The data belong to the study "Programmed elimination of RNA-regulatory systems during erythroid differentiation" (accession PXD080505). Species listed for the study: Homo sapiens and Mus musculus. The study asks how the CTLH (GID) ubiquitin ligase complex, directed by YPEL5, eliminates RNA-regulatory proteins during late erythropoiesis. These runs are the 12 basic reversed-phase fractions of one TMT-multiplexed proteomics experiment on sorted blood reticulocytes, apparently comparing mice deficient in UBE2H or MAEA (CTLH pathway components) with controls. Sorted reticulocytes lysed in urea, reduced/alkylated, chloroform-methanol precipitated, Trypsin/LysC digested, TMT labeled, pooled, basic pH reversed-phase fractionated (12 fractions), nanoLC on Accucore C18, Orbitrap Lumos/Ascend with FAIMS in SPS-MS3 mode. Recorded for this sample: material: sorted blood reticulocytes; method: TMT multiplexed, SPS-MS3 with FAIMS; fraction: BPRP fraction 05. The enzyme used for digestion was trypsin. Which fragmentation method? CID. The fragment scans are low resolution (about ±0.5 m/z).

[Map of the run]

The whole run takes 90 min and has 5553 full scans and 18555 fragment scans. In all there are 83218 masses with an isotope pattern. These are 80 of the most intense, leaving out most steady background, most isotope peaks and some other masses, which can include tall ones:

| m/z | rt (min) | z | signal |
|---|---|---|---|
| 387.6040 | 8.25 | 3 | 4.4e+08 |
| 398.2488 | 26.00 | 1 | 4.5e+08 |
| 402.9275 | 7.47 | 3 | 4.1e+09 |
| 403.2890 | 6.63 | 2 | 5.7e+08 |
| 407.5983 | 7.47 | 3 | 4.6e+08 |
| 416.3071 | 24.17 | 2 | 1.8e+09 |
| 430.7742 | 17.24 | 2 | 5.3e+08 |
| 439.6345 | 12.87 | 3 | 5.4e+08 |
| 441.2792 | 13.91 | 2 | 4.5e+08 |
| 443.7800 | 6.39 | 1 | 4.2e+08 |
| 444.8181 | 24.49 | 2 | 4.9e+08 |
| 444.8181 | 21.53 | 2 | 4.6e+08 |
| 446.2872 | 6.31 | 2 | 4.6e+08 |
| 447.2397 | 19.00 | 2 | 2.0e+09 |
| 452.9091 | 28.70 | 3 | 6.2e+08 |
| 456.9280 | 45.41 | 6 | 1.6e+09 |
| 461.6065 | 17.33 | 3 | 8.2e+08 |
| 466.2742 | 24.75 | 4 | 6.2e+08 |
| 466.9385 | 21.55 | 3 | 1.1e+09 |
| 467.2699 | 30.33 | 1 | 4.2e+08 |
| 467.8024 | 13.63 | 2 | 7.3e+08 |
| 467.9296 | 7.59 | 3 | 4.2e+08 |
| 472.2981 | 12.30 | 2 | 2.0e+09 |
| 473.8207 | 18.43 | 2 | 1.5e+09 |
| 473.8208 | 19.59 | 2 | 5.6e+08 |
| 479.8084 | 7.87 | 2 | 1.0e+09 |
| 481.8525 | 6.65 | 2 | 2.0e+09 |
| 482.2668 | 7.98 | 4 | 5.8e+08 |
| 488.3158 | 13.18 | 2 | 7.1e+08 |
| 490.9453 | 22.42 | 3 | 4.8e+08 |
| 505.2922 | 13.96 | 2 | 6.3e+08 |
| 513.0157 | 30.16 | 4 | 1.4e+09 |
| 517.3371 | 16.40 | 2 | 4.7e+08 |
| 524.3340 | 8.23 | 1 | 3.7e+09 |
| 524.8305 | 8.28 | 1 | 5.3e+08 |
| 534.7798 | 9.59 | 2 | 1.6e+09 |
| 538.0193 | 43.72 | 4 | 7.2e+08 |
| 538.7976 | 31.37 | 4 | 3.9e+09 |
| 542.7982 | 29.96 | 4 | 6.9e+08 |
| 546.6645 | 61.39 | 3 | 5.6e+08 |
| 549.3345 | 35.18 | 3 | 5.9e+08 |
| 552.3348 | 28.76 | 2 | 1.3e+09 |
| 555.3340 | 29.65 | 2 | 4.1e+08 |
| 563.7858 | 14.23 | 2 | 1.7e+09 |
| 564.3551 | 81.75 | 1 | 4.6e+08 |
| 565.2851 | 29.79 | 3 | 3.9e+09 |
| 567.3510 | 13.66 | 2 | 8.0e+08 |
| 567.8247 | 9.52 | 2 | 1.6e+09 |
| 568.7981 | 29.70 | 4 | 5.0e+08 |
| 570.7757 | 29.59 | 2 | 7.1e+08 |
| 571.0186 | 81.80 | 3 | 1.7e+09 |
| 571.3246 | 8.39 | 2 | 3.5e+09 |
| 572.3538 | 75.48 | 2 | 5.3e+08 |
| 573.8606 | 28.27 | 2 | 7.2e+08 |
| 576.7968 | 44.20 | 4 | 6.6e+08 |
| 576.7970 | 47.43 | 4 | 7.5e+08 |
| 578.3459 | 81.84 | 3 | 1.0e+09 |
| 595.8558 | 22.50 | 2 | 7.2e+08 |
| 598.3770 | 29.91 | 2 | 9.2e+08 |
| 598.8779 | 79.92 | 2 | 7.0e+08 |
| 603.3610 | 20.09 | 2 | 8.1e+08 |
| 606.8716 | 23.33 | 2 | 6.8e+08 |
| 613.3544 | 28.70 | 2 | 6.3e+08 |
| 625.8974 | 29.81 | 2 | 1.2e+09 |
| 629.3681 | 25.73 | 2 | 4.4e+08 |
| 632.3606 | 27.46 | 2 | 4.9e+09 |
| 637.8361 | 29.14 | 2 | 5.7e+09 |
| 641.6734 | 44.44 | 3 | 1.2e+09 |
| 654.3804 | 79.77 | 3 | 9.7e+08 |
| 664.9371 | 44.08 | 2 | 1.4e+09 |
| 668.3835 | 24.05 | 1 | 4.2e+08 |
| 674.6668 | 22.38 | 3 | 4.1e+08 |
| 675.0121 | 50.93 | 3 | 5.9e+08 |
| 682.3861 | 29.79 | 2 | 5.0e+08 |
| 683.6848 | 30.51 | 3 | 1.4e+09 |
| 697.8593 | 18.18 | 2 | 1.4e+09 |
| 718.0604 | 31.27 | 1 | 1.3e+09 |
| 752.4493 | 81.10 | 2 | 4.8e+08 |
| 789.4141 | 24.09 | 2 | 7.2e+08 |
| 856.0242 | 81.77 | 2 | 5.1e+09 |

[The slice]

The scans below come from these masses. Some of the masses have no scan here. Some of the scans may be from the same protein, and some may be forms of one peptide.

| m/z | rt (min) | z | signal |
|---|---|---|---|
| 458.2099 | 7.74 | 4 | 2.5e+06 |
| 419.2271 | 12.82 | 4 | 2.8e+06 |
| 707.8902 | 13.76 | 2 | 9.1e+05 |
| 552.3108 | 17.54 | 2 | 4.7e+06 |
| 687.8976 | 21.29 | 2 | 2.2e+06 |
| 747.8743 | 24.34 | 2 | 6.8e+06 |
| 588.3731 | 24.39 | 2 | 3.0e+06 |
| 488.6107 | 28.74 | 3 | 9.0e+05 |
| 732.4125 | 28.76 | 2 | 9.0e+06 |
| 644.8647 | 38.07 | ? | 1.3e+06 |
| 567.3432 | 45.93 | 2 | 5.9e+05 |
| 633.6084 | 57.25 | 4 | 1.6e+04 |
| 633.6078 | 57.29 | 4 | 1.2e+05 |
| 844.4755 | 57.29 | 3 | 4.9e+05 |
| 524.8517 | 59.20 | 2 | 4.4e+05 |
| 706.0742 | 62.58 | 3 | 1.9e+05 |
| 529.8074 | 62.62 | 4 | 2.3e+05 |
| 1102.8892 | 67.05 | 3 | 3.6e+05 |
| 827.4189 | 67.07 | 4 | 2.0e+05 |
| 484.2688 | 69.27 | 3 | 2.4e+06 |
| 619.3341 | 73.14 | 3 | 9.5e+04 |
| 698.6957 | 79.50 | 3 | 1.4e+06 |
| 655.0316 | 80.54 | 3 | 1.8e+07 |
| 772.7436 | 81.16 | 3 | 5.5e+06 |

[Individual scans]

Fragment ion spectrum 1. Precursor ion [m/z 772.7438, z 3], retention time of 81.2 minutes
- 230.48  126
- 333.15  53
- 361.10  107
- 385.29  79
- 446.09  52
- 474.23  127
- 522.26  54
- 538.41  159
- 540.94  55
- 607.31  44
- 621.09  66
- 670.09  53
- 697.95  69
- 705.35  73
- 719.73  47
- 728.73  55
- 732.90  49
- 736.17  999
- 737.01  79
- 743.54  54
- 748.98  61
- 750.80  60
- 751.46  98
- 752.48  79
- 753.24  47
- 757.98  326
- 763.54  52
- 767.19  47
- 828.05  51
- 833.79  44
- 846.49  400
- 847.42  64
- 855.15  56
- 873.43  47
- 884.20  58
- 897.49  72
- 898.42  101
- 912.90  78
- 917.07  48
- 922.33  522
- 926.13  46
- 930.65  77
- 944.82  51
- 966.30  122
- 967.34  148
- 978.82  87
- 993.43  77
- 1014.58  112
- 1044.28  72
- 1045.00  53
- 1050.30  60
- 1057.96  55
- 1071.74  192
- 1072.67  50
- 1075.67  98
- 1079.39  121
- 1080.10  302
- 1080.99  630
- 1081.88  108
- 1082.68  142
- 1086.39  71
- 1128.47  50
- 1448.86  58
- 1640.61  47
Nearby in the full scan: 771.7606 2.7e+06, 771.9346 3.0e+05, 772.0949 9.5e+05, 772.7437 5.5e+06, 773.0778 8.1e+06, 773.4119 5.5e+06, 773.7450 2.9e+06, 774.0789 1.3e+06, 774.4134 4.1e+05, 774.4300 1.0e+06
Proposed peptide: unidentified

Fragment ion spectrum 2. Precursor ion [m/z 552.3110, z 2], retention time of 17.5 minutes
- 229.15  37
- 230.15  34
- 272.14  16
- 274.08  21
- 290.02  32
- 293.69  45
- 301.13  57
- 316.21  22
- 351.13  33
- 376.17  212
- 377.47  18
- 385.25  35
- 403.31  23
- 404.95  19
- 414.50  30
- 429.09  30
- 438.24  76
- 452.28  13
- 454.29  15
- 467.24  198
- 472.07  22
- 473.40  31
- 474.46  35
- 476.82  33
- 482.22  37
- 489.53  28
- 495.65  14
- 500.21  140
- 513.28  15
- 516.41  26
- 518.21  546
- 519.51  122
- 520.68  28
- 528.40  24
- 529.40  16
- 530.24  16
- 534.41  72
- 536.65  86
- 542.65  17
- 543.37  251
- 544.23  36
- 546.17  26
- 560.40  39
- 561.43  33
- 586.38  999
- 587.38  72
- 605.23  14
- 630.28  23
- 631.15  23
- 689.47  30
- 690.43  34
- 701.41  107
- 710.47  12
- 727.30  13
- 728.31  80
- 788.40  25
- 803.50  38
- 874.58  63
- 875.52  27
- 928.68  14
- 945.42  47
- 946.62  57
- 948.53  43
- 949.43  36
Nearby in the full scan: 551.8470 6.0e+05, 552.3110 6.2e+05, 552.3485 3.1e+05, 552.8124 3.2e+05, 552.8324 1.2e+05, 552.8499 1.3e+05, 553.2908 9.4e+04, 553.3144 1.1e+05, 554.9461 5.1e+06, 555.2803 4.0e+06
Proposed peptide: LDSSDPLK[TMT6plex]
Reliability: 99%
What each peak is: y1 = 376.17, y3 = 586.38, y4 = 701.41, y5 = 788.40, y6 2+ = 438.24, b2 = 229.15, b3 = 316.21, b5 = 518.21, b7 = 728.31, b5-H2O = 500.21, p-H2O 2+ = 543.37, y3 M+1 = 587.38

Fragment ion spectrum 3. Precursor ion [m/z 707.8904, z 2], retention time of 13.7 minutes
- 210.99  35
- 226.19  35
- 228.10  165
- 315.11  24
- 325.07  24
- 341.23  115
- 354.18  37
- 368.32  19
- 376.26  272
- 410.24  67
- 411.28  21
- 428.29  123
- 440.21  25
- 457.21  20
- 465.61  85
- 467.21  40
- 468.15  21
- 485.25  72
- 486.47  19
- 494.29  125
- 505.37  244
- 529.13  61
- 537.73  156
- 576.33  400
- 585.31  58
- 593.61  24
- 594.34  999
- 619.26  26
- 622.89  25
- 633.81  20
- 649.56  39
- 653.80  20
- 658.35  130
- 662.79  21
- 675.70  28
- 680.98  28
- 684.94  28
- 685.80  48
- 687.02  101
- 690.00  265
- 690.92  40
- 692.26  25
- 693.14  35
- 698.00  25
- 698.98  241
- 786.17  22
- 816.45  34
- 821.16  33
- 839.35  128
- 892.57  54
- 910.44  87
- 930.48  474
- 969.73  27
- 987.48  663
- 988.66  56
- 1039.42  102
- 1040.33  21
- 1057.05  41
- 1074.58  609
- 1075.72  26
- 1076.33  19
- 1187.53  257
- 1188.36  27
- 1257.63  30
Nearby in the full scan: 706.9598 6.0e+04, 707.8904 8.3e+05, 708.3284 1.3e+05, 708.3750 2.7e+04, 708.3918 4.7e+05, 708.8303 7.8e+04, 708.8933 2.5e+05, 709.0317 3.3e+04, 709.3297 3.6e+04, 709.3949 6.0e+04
Proposed peptide: VQLSGPQEAEK[TMT6plex]
Reliability: 99%
What each peak is: y1 = 376.26, y2 = 505.37, y3 = 576.33, y6 = 930.48, y6 2+ = 465.61, y7 = 987.48, y7 2+ = 494.29, y8 = 1074.58, y8 2+ = 537.73, y9 = 1187.53, y9 2+ = 594.34, y10 2+ = 658.35, b2 = 228.10, b3 = 341.23, b4 = 428.29, b5 = 485.25, b8 = 839.35, b9 = 910.44, b10 = 1039.42, y5-NH3 = 816.45, b2-NH3 = 210.99, b4-H2O = 410.24, b5-H2O = 467.21, b7-H2O = 692.26, b9-H2O = 892.57, p-H2O 2+ = 698.98, y7 M+1 = 988.66, b10 M+1 = 1040.33, y8 M+1 = 1075.72, y9 M+1 = 1188.36

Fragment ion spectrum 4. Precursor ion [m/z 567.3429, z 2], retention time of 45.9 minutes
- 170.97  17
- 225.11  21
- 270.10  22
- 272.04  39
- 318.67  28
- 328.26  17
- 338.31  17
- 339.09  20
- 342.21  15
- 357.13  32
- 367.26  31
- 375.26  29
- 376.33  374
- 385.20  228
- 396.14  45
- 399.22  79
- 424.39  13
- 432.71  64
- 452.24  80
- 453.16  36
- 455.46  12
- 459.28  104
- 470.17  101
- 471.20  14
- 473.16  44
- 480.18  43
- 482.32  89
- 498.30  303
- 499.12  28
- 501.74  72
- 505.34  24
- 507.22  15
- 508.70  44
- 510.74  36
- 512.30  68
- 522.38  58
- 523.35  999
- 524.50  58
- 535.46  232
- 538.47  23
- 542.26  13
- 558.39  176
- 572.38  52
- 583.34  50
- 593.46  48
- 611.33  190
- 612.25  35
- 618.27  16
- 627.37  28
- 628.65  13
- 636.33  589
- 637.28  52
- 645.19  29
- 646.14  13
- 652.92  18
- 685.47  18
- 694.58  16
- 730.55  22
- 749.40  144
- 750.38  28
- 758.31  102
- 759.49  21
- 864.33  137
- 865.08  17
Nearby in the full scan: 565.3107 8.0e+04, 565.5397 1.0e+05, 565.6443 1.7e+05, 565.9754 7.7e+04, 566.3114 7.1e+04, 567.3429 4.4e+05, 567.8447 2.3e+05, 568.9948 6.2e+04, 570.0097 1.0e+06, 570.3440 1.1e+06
Proposed peptide: IGVDLIM[Oxidation]K[TMT6plex]
Reliability: 99%
What each peak is: y1 = 376.33, y2 = 523.35, y3 = 636.33, y4 = 749.40, y4 2+ = 375.26, y5 = 864.33, y6 2+ = 482.32, b3 = 270.10, b4 = 385.20, b5 = 498.30, b6 = 611.33, b7 = 758.31, y2-H2O = 505.34, b4-H2O = 367.26, b5-H2O = 480.18, b6-H2O = 593.46, a4 = 357.13, a5 = 470.17, a6 = 583.34, p-H2O 2+ = 558.39, b5 M+1 = 499.12, y2 M+1 = 524.50, b6 M+1 = 612.25, y3 M+1 = 637.28, y4 M+1 = 750.38, b7 M+1 = 759.49

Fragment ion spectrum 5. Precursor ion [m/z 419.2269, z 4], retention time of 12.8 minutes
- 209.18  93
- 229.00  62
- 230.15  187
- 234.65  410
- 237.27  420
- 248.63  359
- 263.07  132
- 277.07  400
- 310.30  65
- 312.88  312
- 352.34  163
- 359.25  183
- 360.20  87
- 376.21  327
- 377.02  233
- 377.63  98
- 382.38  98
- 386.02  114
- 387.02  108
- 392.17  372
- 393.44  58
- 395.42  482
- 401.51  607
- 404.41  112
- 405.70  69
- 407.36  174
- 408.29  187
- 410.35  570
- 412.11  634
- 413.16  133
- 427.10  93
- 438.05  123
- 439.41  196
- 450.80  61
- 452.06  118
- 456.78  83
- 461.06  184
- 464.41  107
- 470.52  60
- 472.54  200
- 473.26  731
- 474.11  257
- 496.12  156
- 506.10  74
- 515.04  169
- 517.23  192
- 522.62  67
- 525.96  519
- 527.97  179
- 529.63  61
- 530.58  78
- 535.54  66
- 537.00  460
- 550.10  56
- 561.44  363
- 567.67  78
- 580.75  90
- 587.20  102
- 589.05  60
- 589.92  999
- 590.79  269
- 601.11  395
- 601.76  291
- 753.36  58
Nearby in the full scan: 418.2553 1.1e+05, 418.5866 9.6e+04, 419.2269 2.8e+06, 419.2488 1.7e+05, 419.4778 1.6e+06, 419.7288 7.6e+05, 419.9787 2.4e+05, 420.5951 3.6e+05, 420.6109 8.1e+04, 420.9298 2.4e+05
Proposed peptide: no reliable match

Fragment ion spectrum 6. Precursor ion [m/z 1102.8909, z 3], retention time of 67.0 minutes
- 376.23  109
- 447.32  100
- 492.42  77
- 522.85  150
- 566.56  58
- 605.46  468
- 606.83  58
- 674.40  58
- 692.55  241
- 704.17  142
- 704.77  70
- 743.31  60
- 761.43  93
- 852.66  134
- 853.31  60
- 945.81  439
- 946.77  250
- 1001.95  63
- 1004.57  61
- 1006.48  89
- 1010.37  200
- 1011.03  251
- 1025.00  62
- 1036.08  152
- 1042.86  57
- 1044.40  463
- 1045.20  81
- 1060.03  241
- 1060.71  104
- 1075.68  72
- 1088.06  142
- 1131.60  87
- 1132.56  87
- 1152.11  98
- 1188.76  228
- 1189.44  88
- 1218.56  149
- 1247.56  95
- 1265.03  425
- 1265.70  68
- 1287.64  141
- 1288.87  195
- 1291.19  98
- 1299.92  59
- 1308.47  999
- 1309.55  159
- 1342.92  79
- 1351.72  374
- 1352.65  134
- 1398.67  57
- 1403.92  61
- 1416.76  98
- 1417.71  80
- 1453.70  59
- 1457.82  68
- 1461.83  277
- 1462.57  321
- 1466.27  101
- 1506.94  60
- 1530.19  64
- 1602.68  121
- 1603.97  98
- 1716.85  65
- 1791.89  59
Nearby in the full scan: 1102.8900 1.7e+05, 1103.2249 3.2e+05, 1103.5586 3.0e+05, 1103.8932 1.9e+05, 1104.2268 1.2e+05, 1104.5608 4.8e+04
Proposed peptide: TVPSPPISPQALVEGENDEQSSPDQVSAAK[TMT6plex]
Reliability: 99%
What each peak is: y1 = 376.23, y2 = 447.32, y4 = 605.46, y5 = 704.17, y8 = 1044.40, y8 2+ = 522.85, y9 = 1131.60, y9 2+ = 566.56, y10 = 1218.56, y16 2+ = 945.81, y17 2+ = 1010.37, y18 2+ = 1060.03, y20 2+ = 1152.11, y22 2+ = 1265.03, y23 2+ = 1308.47, y26 2+ = 1461.83, b7 = 692.55, b10 = 1004.57, b11 = 1075.68, b12 = 1188.76, b13 = 1287.64, b14 = 1416.76, b16 = 1602.68, b17 = 1716.85, b26 2+ = 1351.72, b29 2+ = 1466.27, b8-H2O = 761.43, b14-H2O = 1398.67, b20-H2O 2+ = 1036.08, b14 M+1 = 1417.71

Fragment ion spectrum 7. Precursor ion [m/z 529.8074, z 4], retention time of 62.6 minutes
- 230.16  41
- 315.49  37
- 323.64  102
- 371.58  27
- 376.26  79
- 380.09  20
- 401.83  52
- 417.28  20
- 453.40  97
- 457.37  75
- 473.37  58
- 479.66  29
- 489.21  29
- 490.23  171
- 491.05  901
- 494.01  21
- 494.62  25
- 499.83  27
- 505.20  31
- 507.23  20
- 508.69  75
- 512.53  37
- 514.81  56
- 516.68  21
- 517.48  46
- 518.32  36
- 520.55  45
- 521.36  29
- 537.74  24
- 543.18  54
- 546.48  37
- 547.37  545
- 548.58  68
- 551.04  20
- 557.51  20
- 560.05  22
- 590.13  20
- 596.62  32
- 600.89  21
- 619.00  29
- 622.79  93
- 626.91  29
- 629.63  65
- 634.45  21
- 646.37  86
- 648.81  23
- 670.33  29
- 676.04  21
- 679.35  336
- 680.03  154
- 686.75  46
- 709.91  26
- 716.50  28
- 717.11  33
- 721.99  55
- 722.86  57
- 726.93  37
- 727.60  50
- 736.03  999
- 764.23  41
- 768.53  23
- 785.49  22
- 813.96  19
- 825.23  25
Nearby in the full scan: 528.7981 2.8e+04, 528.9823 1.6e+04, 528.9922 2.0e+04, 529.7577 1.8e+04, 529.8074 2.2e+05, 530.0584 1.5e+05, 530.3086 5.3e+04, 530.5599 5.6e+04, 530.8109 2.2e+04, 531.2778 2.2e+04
Proposed peptide: VK[TMT6plex]DTEDVPMILVGNK[TMT6plex]
Reliability: 99%
What each peak is: y1 = 376.26, y2 = 490.23, y3 = 547.37, y4 = 646.37, y4 2+ = 323.64, b2 = 457.37, b9 2+ = 622.79, b10 2+ = 679.35, b11 2+ = 736.03

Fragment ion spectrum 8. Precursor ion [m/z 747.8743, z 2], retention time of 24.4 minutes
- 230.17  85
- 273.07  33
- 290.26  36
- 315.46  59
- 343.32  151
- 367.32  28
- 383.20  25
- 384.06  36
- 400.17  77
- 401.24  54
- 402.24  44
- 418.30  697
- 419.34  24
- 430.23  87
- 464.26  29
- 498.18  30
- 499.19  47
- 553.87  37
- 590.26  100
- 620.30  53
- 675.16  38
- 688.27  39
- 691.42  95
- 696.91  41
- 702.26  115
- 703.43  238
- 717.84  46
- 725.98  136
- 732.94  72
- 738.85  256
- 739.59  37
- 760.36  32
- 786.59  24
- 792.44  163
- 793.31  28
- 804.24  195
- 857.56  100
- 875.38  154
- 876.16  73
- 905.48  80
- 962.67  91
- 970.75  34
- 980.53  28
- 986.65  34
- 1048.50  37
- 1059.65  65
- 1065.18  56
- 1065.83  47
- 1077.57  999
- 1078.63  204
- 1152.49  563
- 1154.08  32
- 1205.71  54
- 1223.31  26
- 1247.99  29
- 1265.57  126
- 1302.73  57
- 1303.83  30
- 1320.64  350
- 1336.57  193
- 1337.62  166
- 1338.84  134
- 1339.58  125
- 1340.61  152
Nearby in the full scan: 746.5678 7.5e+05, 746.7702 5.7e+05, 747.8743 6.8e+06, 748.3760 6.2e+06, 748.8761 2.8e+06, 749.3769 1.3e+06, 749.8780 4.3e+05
Proposed peptide: [TMT6plex]-LSC[Carbamidomethyl]LTASDQDR
Reliability: 99%
What each peak is: y2 = 290.26, y3 = 418.30, y5 = 620.30, y6 = 691.42, y7 = 792.44, y8 = 905.48, y10 = 1152.49, b1 = 343.32, b2 = 430.23, b3 = 590.26, b4 = 703.43, b5 = 804.24, b6 = 875.38, b7 = 962.67, b8 = 1077.57, b9 = 1205.71, b10 = 1320.64, y2-NH3 = 273.07, y3-H2O = 400.17, y9-NH3 = 1048.50, b5-H2O = 786.59, b6-H2O = 857.56, b8-H2O = 1059.65, b10-H2O = 1302.73, a1 = 315.46, p-H2O 2+ = 738.85, y3 M+1 = 419.34, y7 M+1 = 793.31, b8 M+1 = 1078.63, b10-H2O M+1 = 1303.83

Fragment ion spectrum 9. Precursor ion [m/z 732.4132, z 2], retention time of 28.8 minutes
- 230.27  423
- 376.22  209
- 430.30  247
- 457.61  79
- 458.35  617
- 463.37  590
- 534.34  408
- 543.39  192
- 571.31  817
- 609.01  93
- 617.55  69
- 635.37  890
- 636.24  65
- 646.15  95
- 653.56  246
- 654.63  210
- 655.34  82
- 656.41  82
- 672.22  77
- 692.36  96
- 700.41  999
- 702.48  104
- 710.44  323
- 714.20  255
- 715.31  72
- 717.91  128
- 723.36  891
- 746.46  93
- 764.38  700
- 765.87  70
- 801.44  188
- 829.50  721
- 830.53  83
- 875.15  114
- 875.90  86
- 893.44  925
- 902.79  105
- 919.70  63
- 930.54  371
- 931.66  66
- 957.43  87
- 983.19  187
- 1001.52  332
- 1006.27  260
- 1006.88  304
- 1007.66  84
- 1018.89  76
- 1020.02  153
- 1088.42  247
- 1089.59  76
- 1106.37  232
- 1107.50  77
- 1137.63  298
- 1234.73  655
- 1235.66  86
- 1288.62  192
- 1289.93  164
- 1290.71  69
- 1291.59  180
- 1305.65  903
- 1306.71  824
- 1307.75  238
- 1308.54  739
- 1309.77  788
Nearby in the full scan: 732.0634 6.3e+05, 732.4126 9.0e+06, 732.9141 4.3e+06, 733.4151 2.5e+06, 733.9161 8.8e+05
Proposed peptide: [TMT6plex]-PMLEETASK[TMT6plex]
Reliability: 99%
What each peak is: y1 = 376.22, y2 = 463.37, y3 = 534.34, y4 = 635.37, y5 = 764.38, y6 = 893.44, y7 = 1006.88, y8 = 1137.63, b2 = 458.35, b3 = 571.31, b4 = 700.41, b5 = 829.50, b6 = 930.54, b7 = 1001.52, b8 = 1088.42, y4-H2O = 617.55, y5-H2O = 746.46, a2 = 430.30, a3 = 543.39, a5 = 801.44, p-H2O 2+ = 723.36, y4 M+1 = 636.24, b5 M+1 = 830.53, b6 M+1 = 931.66, b8 M+1 = 1089.59

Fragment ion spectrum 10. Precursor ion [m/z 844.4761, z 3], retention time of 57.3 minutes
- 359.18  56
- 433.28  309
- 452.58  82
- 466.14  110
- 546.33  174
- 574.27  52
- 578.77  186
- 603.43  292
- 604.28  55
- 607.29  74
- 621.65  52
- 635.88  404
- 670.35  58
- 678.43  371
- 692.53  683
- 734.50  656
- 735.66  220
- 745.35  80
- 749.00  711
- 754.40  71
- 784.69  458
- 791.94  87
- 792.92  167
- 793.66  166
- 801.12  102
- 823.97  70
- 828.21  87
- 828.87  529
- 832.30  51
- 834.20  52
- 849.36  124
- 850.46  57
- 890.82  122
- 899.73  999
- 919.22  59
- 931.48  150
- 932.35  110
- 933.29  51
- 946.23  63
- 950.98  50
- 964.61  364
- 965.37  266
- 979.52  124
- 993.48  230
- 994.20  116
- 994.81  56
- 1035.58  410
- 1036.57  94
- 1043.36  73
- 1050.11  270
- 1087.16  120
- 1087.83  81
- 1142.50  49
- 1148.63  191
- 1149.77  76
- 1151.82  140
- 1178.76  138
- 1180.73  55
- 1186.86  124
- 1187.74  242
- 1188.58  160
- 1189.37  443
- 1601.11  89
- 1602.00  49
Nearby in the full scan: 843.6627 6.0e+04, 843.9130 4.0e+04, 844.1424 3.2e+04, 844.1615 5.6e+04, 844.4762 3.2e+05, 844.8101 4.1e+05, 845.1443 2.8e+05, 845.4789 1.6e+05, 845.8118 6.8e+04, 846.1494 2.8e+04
Proposed peptide: [TMT6plex]-ESQK[TMT6plex]PQGGILADDMGLGK[TMT6plex]
Reliability: 99%
What each peak is: y2 = 433.28, y4 = 603.43, y5 = 734.50, y6 = 849.36, y7 = 964.61, y8 = 1035.58, y9 = 1148.63, y14 2+ = 801.12, y15 2+ = 979.52, y17 2+ = 1087.16, b1 = 359.18, b3 = 574.27, b4 = 931.48, b6 2+ = 578.77, b7 2+ = 607.29, b8 2+ = 635.88, b9 2+ = 692.53, b10 2+ = 749.00, b11 2+ = 784.69, b13 2+ = 899.73, b15 2+ = 993.48, b16 2+ = 1050.11, y14-H2O 2+ = 791.94, y3 or a3 = 546.33, y4 M+1 = 604.28, y5 M+1 = 735.66, y6 M+1 = 850.46, b4 M+1 = 932.35, y8 M+1 = 1036.57, y9 M+1 = 1149.77

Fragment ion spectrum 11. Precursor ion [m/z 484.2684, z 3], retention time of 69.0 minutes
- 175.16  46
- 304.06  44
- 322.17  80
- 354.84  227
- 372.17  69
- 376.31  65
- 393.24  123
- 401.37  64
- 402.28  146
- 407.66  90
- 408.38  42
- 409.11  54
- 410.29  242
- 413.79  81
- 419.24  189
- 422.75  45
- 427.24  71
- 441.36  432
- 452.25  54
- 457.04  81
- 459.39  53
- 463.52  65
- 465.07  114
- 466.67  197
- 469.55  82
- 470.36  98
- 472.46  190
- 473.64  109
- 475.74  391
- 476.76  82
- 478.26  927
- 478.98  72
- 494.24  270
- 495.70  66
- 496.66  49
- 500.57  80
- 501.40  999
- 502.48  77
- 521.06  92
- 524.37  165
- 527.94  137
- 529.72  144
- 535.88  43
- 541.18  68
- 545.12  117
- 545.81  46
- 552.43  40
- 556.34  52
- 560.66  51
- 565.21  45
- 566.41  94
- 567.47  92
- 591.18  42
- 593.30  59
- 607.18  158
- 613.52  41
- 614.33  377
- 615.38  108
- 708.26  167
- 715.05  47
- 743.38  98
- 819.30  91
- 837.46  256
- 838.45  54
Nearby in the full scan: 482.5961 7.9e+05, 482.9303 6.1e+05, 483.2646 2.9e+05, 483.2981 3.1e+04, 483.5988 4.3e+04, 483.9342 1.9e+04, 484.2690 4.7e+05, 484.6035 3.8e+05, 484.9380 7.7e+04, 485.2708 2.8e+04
Proposed peptide: [TMT6plex]-TAVLETMT[Dehydrated]AFR
Reliability: 40%
Not ruled out: [TMT6plex]-TAVLET[Dehydrated]MTAFR (confidence 35%)
What each peak is (top candidate): y1 = 175.16, y2 = 322.17, y3 = 393.24, y5 = 607.18, y6 = 708.26, y6 2+ = 354.84, y7 = 837.46, y7 2+ = 419.24, y8 2+ = 475.74, b2 = 402.28, b3 = 501.40, b4 = 614.33, b5 = 743.38, b5 2+ = 372.17, b6 2+ = 422.75, b8 2+ = 529.72, b6-H2O 2+ = 413.79, p-H2O 3+ = 478.26, b3 M+1 = 502.48, b4 M+1 = 615.38, y7 M+1 = 838.45

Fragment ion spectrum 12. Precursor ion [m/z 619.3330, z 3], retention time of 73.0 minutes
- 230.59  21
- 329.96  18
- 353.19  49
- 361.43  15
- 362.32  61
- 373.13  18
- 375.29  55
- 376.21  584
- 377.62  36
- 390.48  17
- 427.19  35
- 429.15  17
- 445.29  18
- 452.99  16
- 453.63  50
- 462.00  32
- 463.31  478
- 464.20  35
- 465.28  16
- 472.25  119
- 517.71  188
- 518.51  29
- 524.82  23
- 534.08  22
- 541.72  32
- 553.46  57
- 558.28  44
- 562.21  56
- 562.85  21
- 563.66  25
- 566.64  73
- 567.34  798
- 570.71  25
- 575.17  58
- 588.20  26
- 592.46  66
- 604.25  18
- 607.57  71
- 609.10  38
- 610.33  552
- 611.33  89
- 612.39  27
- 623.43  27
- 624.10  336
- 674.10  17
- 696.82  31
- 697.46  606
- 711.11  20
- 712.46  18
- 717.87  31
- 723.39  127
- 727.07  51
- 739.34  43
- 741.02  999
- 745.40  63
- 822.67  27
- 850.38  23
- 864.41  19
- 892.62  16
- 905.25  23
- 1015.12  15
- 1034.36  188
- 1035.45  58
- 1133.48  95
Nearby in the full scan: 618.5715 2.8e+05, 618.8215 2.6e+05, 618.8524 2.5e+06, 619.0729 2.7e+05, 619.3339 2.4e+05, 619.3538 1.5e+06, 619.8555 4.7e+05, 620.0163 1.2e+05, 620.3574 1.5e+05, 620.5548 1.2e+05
Proposed peptide: [TMT6plex]-LDSEAC[Carbamidomethyl]EVLFSK[TMT6plex]
Reliability: 99%
What each peak is: y1 = 376.21, y2 = 463.31, y3 = 610.33, y4 = 723.39, y4 2+ = 362.32, b5 = 745.40, b6 = 905.25, b7 = 1034.36, b7 2+ = 517.71, b8 = 1133.48, b8 2+ = 567.34, b9 2+ = 624.10, b10 2+ = 697.46, b11 2+ = 741.02, b8-H2O 2+ = 558.28, y2 M+1 = 464.20, y3 M+1 = 611.33, b7 M+1 = 1035.45

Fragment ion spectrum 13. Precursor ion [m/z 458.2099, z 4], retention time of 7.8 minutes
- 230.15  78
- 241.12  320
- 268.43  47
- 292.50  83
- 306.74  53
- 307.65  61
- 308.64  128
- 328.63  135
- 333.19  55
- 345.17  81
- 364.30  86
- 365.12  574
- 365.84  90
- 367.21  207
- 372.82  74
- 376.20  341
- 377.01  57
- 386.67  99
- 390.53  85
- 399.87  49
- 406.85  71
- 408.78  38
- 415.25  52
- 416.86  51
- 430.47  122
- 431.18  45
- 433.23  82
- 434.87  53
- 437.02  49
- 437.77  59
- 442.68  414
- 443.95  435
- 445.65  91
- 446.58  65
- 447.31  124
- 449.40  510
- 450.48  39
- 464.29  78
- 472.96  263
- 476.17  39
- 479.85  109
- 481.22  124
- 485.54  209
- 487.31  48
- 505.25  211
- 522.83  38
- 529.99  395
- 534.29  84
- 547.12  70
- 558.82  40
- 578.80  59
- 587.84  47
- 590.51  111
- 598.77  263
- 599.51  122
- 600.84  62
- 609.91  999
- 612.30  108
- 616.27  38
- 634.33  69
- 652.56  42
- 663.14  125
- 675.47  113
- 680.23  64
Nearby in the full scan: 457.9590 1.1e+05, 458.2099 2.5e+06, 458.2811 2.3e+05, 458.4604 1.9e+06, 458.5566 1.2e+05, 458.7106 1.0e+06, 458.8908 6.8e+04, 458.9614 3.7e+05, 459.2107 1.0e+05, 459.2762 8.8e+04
Proposed peptide: [TMT6plex]-HNMC[Carbamidomethyl]GDTEEEK[TMT6plex], carrying a sodium ion in place of a proton (+21.982 Da) at an undetermined site
Reliability: 90%
What each peak is: y1 = 376.20, y2 = 505.25, y3 = 634.33, y5 2+ = 443.95, y7 2+ = 529.99, y8 2+ = 609.91, y9 2+ = 675.47, b1 = 367.21, b2 = 481.22, b2 2+ = 241.12, b3 = 612.30, b4 2+ = 386.67, b5 2+ = 415.25, b6 2+ = 472.96, b8 2+ = 598.77, b9 2+ = 663.14, y3-H2O = 616.27, y1 M+1 = 377.01

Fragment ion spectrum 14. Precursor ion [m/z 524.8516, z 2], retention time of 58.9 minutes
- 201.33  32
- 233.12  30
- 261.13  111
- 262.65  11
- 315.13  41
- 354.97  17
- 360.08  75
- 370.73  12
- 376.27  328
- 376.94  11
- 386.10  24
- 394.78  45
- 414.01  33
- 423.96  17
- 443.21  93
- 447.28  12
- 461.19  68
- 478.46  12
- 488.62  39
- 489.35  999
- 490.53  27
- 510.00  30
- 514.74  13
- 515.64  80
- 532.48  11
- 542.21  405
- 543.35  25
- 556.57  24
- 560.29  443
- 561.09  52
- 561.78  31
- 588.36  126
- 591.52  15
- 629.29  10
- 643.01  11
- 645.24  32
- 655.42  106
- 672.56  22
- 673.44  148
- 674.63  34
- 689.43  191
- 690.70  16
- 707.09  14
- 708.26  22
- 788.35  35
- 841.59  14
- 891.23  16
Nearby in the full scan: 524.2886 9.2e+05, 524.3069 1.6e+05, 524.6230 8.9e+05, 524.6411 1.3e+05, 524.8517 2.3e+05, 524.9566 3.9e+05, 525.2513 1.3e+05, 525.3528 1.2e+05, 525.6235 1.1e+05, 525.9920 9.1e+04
Proposed peptide: FLVTVIK[TMT6plex]
Reliability: 98%
What each peak is: y1 = 376.27, y2 = 489.35, y3 = 588.36, y4 = 689.43, y5 2+ = 394.78, b2 = 261.13, b3 = 360.08, b4 = 461.19, b5 = 560.29, b6 = 673.44, b4-H2O = 443.21, b5-H2O = 542.21, b6-H2O = 655.42, a2 = 233.12, p-H2O 2+ = 515.64, y2 M+1 = 490.53, b5-H2O M+1 = 543.35, b6 M+1 = 674.63

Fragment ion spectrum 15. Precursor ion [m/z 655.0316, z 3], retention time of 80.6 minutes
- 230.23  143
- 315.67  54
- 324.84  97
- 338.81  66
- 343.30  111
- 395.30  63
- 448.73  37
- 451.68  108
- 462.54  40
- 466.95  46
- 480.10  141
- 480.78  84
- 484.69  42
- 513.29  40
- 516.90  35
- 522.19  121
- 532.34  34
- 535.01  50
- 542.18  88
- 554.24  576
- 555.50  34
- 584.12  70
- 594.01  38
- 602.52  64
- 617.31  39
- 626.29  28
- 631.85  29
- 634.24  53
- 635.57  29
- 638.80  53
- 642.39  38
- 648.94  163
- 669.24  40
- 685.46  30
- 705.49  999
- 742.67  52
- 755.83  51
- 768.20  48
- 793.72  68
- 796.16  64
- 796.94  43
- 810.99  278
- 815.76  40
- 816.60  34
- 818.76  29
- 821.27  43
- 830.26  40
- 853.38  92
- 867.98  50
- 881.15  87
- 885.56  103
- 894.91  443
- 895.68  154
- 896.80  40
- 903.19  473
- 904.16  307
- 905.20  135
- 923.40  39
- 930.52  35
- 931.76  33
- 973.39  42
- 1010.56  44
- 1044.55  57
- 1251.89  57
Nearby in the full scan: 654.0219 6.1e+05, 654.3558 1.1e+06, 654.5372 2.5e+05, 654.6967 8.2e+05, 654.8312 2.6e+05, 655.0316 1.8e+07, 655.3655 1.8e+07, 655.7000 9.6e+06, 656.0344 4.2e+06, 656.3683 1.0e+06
Proposed peptide: no peptide assigned

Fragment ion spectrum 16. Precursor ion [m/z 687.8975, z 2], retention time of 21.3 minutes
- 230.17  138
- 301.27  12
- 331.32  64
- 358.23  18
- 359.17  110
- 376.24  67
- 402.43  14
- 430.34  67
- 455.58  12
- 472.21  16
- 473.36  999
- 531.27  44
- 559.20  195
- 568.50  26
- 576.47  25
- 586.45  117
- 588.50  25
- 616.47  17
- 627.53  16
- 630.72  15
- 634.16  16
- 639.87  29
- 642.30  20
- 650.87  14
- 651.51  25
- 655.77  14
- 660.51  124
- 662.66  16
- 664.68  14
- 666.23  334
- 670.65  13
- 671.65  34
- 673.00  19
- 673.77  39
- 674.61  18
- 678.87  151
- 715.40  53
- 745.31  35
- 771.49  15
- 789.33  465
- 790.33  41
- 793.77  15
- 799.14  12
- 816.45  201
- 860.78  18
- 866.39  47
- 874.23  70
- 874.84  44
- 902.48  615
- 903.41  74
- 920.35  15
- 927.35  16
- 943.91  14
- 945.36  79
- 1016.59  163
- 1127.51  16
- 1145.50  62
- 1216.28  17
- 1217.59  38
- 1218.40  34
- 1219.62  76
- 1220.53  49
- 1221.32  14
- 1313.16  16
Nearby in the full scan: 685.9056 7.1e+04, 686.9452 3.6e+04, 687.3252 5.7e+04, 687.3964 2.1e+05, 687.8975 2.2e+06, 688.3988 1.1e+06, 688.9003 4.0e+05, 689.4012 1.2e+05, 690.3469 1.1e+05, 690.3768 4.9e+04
Proposed peptide: [TMT6plex]-EAETEIPK[TMT6plex]
Reliability: 99%
What each peak is: y1 = 376.24, y3 = 586.45, y4 = 715.40, y5 = 816.45, y6 = 945.36, y7 = 1016.59, b1 = 359.17, b2 = 430.34, b3 = 559.20, b5 = 789.33, b6 = 902.48, y3-H2O = 568.50, b4-H2O = 642.30, a1 = 331.32, a3 = 531.27, y2 or y6 2+ = 473.36, p-H2O 2+ = 678.87, b5 M+1 = 790.33, b6 M+1 = 903.41

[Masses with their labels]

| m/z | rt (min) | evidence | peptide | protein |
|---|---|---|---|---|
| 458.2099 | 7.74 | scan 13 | [TMT6plex]-HNMC[Carbamidomethyl]GDTEEEK[TMT6plex] + a sodium ion in place of a proton (+21.982 Da) (site open) | Gstm5 |
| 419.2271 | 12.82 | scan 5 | unlabelled | - |
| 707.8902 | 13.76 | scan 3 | VQLSGPQEAEK[TMT6plex] | Cops3 |
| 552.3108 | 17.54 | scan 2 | LDSSDPLK[TMT6plex] | Eps15 |
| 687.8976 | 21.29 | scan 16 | [TMT6plex]-EAETEIPK[TMT6plex] | Ehbp1l1 |
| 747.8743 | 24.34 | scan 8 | [TMT6plex]-LSC[Carbamidomethyl]LTASDQDR | Mavs |
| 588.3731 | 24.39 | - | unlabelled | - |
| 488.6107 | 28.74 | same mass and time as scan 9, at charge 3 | [TMT6plex]-PMLEETASK[TMT6plex] | Eps15 |
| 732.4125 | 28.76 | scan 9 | [TMT6plex]-PMLEETASK[TMT6plex] | Eps15 |
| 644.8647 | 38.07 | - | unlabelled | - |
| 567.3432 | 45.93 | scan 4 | IGVDLIM[Oxidation]K[TMT6plex] | Eif3f |
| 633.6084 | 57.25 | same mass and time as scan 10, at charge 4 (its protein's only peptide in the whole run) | [TMT6plex]-ESQK[TMT6plex]PQGGILADDMGLGK[TMT6plex] | Ttf2 (rests on one peptide) |
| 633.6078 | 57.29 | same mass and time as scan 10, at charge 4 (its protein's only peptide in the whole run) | [TMT6plex]-ESQK[TMT6plex]PQGGILADDMGLGK[TMT6plex] | Ttf2 (rests on one peptide) |
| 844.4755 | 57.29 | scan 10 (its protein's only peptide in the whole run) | [TMT6plex]-ESQK[TMT6plex]PQGGILADDMGLGK[TMT6plex] | Ttf2 (rests on one peptide) |
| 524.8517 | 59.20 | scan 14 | FLVTVIK[TMT6plex] | Xpo1 |
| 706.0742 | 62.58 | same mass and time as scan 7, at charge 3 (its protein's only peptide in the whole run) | VK[TMT6plex]DTEDVPMILVGNK[TMT6plex] | Rap1a (rests on one peptide) |
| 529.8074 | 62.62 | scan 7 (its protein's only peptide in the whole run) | VK[TMT6plex]DTEDVPMILVGNK[TMT6plex] | Rap1a (rests on one peptide) |
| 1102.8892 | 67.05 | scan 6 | TVPSPPISPQALVEGENDEQSSPDQVSAAK[TMT6plex] | Ubr4 |
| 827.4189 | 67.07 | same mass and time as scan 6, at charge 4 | TVPSPPISPQALVEGENDEQSSPDQVSAAK[TMT6plex] | Ubr4 |
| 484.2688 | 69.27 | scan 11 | [TMT6plex]-TAVLETMT[Dehydrated]AFR (only a guess) | Alad, if the peptide is right |
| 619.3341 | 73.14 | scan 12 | [TMT6plex]-LDSEAC[Carbamidomethyl]EVLFSK[TMT6plex] | Ubr4 |
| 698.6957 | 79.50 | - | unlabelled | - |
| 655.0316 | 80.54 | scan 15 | unlabelled | - |
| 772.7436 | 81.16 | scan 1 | unlabelled | - |

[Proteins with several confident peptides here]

- Scans 2 and 9: 2 peptides of Epidermal growth factor receptor substrate 15 (Eps15, P42567). These scans cover residues 757-765 and 796-803 of its 897 residues.
- Scans 6 and 12: 2 peptides of E3 ubiquitin-protein ligase UBR4 (Ubr4, A2AN08). These scans cover residues 205-234 and 948-959 of its 5180 residues.